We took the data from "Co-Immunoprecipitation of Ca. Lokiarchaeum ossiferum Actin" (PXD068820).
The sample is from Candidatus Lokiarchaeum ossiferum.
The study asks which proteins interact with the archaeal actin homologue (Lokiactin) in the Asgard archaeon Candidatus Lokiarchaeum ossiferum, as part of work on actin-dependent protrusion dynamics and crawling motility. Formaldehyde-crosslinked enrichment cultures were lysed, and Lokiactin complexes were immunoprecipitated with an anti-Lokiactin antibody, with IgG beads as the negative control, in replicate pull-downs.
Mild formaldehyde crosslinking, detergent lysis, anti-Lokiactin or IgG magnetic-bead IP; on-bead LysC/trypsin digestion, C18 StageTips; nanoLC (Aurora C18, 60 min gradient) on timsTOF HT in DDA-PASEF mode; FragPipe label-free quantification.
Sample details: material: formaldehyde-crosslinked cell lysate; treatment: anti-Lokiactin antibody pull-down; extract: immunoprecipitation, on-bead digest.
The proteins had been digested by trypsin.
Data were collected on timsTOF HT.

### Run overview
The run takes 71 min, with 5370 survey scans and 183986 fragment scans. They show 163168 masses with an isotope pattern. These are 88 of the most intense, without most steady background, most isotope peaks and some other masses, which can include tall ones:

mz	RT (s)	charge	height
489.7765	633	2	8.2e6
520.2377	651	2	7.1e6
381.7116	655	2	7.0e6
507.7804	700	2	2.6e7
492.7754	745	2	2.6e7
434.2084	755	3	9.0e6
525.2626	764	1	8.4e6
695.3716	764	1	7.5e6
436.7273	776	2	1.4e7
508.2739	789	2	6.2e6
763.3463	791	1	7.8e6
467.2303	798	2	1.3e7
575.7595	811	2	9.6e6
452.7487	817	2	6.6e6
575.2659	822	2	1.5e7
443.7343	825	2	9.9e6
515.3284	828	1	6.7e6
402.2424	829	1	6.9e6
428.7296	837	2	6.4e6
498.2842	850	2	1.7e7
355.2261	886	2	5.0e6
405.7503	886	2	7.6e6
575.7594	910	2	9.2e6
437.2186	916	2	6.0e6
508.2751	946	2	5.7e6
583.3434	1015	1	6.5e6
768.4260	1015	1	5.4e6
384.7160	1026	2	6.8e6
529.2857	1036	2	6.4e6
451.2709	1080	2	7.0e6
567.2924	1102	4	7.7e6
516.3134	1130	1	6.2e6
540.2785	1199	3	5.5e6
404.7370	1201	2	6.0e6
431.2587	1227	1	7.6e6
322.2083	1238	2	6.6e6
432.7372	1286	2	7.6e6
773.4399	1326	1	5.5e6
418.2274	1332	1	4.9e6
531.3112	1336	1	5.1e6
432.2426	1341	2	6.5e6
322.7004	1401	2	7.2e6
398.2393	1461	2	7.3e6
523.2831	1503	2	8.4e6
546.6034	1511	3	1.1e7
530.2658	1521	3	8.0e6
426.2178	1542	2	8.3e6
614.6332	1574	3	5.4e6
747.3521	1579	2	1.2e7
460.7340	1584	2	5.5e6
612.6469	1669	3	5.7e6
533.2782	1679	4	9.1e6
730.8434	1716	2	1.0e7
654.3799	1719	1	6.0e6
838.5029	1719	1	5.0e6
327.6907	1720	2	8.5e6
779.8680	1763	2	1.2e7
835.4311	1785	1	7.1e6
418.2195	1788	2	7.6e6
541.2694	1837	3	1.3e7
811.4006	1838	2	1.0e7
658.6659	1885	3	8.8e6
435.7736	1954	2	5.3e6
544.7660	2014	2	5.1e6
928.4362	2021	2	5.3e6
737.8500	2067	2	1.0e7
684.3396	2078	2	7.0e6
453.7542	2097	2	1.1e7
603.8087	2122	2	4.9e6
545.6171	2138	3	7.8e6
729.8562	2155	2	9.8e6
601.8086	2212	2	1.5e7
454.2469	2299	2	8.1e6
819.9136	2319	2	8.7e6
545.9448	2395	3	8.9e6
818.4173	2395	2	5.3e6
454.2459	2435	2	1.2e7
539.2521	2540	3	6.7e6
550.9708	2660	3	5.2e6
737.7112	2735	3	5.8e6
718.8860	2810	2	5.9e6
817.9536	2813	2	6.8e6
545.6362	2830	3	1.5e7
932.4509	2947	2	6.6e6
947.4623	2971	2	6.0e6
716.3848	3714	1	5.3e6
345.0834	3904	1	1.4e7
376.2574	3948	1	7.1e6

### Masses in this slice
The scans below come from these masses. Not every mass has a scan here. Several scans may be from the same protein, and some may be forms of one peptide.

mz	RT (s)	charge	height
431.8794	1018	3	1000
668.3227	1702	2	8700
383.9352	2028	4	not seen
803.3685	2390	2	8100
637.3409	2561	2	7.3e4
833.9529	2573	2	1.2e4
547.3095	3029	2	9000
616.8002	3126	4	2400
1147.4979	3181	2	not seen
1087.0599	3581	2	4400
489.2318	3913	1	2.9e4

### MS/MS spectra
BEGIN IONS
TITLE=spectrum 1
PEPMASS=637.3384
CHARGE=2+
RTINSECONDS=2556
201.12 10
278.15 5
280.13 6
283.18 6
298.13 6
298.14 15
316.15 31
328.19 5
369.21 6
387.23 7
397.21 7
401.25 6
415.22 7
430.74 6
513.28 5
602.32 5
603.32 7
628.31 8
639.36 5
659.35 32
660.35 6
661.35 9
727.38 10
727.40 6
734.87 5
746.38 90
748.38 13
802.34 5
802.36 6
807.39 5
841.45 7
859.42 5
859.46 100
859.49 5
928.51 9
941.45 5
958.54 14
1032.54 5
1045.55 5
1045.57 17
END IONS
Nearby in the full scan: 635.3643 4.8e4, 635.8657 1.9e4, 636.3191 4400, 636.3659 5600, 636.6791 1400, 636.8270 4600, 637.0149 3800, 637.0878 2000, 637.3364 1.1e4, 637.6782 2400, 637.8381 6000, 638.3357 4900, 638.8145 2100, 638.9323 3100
Assignments:
602.32: y5
659.35: y6
746.38: y7
859.46: y8
958.54: y9
1045.57: y10
316.15: b3
415.22: b4
841.45: y8-H2O
298.14: b3-H2O
397.21: b4-H2O
387.23: a4
Rank 1: DLSVLSGGELQR (0.99)
Protein: Vitamin B12 import ATP-binding protein BtuD (NEF87_002720, A0ABY6HSE9)

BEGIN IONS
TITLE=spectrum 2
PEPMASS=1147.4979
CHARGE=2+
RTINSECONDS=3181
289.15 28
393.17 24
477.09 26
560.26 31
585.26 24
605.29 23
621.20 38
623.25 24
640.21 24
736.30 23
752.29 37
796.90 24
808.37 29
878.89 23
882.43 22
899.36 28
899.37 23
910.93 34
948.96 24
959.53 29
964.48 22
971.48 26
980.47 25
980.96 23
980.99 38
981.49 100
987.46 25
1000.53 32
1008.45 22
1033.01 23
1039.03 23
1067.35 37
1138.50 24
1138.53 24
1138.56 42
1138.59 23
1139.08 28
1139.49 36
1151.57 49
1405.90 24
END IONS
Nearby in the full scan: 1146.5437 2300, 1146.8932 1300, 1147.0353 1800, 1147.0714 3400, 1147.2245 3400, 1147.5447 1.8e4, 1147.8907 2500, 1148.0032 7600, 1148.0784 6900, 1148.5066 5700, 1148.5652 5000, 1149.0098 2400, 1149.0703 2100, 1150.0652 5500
Assignments:
1151.57: y10
752.29: b6
899.36: b7
980.96: y16-H2O++
621.20: b5-H2O
1138.50: prec-H2O++
Rank 1: EGEC(+57.02)YLFDEPSSYLDVSQR (0.60)
Protein: Vitamin B12 import ATP-binding protein BtuD (NEF87_002720, A0ABY6HSE9), if the peptide is right

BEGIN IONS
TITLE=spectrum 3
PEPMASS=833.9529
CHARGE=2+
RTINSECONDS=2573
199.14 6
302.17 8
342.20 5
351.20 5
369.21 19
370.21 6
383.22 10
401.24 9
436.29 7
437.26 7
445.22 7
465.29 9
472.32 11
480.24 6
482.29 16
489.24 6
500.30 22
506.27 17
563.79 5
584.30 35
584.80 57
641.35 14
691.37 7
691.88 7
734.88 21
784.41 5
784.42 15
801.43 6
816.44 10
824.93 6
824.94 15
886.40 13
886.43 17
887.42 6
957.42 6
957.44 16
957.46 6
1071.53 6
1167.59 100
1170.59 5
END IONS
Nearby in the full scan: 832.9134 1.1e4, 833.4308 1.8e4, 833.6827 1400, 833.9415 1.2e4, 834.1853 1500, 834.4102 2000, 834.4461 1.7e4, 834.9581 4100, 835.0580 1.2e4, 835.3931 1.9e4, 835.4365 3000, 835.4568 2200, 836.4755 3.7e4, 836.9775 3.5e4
Assignments: -
Rank 1: no confident match

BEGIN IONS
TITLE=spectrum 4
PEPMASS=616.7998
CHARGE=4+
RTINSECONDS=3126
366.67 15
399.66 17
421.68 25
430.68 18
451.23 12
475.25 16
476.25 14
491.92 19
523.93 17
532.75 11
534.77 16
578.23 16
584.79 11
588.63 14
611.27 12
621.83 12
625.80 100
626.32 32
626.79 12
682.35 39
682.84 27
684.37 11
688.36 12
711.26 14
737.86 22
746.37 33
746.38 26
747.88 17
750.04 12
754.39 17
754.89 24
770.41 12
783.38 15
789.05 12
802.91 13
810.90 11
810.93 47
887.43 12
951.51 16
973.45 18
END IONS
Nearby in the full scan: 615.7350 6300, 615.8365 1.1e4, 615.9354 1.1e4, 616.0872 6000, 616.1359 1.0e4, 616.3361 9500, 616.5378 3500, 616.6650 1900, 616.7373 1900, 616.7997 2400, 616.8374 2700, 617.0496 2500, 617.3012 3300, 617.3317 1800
Assignments:
475.25: y8++
532.75: y9++
625.80: y10++
682.35: y11++
746.37: y12++
802.91: y13++
750.04: y19+++
430.68: b8++
973.45: b9
737.86: y12-NH3++
421.68: b8-H2O++
Rank 1: TDDGRDVTLQIWDIGGEDRFR (0.90)
Protein: GTP-binding protein (NEF87_003943, A0ABY6HWC9)

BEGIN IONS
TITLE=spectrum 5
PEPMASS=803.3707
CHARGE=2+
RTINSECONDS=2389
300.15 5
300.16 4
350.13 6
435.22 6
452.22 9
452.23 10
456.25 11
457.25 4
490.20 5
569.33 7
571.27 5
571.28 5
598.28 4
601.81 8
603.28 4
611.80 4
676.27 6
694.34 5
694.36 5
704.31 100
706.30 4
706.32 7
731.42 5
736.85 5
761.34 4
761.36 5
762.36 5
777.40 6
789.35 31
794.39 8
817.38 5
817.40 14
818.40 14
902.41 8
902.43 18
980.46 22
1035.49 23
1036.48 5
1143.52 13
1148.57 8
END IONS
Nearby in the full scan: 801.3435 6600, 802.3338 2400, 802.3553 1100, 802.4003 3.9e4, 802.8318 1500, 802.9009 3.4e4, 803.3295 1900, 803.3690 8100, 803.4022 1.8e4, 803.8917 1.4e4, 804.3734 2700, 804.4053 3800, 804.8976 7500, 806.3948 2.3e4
Assignments:
704.31: y6
817.40: y7
980.46: y8
1143.52: y9
300.16: b3
789.35: b6
902.43: b7
736.85: b12++
761.36: a6
350.13: internal GEY
490.20: internal YYY
603.28: internal YYYI
818.40: y7 13C
Rank 1: IGEYYYIPTKDED (0.99)
Protein: Vitamin B12 import ATP-binding protein BtuD (NEF87_002720, A0ABY6HSE9)

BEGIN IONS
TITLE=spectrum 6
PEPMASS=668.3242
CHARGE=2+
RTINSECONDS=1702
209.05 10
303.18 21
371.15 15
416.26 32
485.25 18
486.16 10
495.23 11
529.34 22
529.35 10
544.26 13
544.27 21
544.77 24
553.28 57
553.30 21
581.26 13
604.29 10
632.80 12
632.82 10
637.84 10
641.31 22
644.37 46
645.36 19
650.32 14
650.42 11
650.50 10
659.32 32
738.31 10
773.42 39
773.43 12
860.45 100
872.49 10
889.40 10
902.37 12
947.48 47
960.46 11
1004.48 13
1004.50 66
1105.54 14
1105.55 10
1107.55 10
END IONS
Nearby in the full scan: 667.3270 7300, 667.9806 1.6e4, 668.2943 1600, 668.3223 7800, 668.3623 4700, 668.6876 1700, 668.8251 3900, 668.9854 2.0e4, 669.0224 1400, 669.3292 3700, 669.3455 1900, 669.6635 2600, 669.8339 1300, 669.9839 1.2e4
Assignments:
303.18: y2
416.26: y3
529.34: y4
644.37: y5
773.42: y6
860.45: y7
947.48: y8
1004.50: y9
1105.55: y10
553.28: y10++
544.27: y10-H2O++
544.77: y10-NH3++
371.15: b4-H2O
902.37: b9-H2O
659.32: prec-H2O++
Rank 1: ETTGSSEDLLQR (0.99)
Protein: Uncharacterized protein (NEF87_001841, A0ABY6HSM6)

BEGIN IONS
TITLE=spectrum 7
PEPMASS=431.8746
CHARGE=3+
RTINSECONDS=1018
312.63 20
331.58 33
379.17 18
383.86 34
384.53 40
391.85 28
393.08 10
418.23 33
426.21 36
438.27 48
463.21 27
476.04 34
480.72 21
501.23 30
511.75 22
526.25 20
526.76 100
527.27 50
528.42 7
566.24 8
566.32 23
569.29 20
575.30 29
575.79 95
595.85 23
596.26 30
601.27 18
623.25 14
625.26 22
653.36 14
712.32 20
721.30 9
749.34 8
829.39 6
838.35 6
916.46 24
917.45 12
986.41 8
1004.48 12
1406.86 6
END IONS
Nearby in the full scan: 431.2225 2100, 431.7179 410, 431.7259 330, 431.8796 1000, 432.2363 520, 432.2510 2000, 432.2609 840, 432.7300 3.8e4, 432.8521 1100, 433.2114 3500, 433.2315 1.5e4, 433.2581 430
Assignments:
438.27: y3
566.32: y4
653.36: y5
526.76: y8++
575.30: y9++
383.86: y9+++
379.17: b4
623.25: b6-H2O
838.35: b8-H2O
426.21: prec-NH3+++
Rank 1: GSPHFDSQYKK (0.95)
Protein: Vitamin B12 import ATP-binding protein BtuD (NEF87_002720, A0ABY6HSE9)

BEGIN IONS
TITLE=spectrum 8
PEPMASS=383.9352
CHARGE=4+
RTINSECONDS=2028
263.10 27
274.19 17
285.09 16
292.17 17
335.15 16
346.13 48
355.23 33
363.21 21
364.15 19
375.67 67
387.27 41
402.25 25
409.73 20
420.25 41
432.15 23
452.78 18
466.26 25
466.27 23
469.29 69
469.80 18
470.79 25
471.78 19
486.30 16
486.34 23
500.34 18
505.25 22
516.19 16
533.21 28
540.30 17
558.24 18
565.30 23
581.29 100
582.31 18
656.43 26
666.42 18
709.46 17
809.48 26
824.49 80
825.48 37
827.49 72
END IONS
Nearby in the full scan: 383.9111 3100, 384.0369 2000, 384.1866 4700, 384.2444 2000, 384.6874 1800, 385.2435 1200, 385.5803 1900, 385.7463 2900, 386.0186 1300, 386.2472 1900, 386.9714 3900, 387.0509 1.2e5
Assignments: -
Rank 1: no confident match

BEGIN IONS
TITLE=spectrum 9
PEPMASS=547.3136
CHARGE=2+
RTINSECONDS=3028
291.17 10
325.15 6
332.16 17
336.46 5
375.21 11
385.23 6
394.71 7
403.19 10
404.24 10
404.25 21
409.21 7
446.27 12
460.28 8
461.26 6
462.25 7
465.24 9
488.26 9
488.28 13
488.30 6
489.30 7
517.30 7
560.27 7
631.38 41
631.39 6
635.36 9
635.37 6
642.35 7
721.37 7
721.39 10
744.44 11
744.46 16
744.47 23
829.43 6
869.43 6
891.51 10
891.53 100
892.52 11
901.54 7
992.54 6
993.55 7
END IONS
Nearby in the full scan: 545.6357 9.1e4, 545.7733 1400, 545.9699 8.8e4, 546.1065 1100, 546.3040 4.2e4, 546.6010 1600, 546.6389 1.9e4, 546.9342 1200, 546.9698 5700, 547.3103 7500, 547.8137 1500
Assignments:
404.25: y4
631.38: y6
744.46: y7
891.53: y8
446.27: y8++
488.28: y9-NH3++
332.16: b3-H2O
560.27: b5-NH3
Rank 1: TTFINLISGK (0.90)
Protein: Vitamin B12 import ATP-binding protein BtuD (NEF87_002720, A0ABY6HSE9)

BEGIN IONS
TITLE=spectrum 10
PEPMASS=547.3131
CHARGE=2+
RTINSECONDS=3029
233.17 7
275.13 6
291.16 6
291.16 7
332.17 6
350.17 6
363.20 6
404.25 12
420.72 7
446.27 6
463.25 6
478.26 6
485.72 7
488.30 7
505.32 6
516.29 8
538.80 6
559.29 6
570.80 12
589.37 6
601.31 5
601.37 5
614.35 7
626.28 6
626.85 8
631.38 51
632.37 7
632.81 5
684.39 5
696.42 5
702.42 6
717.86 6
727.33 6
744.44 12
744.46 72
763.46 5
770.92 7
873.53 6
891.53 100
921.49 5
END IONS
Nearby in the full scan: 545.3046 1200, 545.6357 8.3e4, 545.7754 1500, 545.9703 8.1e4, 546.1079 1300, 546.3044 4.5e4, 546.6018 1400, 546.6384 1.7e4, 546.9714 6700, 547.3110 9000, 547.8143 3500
Same precursor as scan 9 and at about the same time. Shared peaks include that scan's y4, y6, y7, y8 and y8++.
Assignments:
291.16: y3
404.25: y4
631.38: y6
744.46: y7
891.53: y8
446.27: y8++
350.17: b3
463.25: b4
614.35: y6-NH3
873.53: y8-H2O
332.17: b3-H2O
559.29: b5-H2O
538.80: prec-NH3++
Rank 1: TTFINLISGK (0.99)
Protein: Vitamin B12 import ATP-binding protein BtuD (NEF87_002720, A0ABY6HSE9)

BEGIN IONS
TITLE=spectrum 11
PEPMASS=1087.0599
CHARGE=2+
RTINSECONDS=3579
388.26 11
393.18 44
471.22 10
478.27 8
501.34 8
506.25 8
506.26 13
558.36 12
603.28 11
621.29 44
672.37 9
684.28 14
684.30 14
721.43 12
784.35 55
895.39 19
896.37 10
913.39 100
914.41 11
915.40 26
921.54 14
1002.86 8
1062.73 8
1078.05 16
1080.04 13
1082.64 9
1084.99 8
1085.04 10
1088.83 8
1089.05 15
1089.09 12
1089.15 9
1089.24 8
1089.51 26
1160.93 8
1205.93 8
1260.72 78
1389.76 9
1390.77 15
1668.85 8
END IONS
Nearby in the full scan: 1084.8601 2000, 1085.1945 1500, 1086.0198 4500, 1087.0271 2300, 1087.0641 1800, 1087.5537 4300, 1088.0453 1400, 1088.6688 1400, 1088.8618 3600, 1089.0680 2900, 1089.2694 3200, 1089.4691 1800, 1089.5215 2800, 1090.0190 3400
Assignments:
388.26: y3
501.34: y4
558.36: y5
721.43: y6
921.54: y8
1260.72: y11
1389.76: y12
393.18: b3
506.26: b4
621.29: b5
784.35: b6
913.39: b7
603.28: b5-H2O
895.39: b7-H2O
896.37: b7-NH3
478.27: a4
1078.05: prec-H2O++
1390.77: y12 13C
Rank 1: TQYIDYEPEITVYGILQK (0.99)
Protein: Vitamin B12 import ATP-binding protein BtuD (NEF87_002720, A0ABY6HSE9)

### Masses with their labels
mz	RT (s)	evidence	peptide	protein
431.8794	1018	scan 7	GSPHFDSQYKK	Vitamin B12 import ATP-binding protein BtuD (A0ABY6HSE9)
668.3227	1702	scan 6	ETTGSSEDLLQR	Uncharacterized protein (A0ABY6HSM6)
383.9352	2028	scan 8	unknown	-
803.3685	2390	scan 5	IGEYYYIPTKDED	Vitamin B12 import ATP-binding protein BtuD (A0ABY6HSE9)
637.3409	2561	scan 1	DLSVLSGGELQR	Vitamin B12 import ATP-binding protein BtuD (A0ABY6HSE9)
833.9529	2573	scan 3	unknown	-
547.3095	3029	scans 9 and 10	TTFINLISGK	Vitamin B12 import ATP-binding protein BtuD (A0ABY6HSE9)
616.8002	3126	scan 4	TDDGRDVTLQIWDIGGEDRFR	GTP-binding protein (A0ABY6HWC9)
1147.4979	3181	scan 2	EGEC(+57.02)YLFDEPSSYLDVSQR (uncertain)	Vitamin B12 import ATP-binding protein BtuD (A0ABY6HSE9), if the peptide is right
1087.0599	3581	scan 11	TQYIDYEPEITVYGILQK	Vitamin B12 import ATP-binding protein BtuD (A0ABY6HSE9)
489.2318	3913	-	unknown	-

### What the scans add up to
- Scans 1, 5, 7, 9, 10 and 11: 5 peptides of Vitamin B12 import ATP-binding protein BtuD (NEF87_002720, A0ABY6HSE9). These scans cover residues 212-223, 385-394, 413-430, 433-443 and 591-603 of its 603 residues. Scan 2 may belong here too.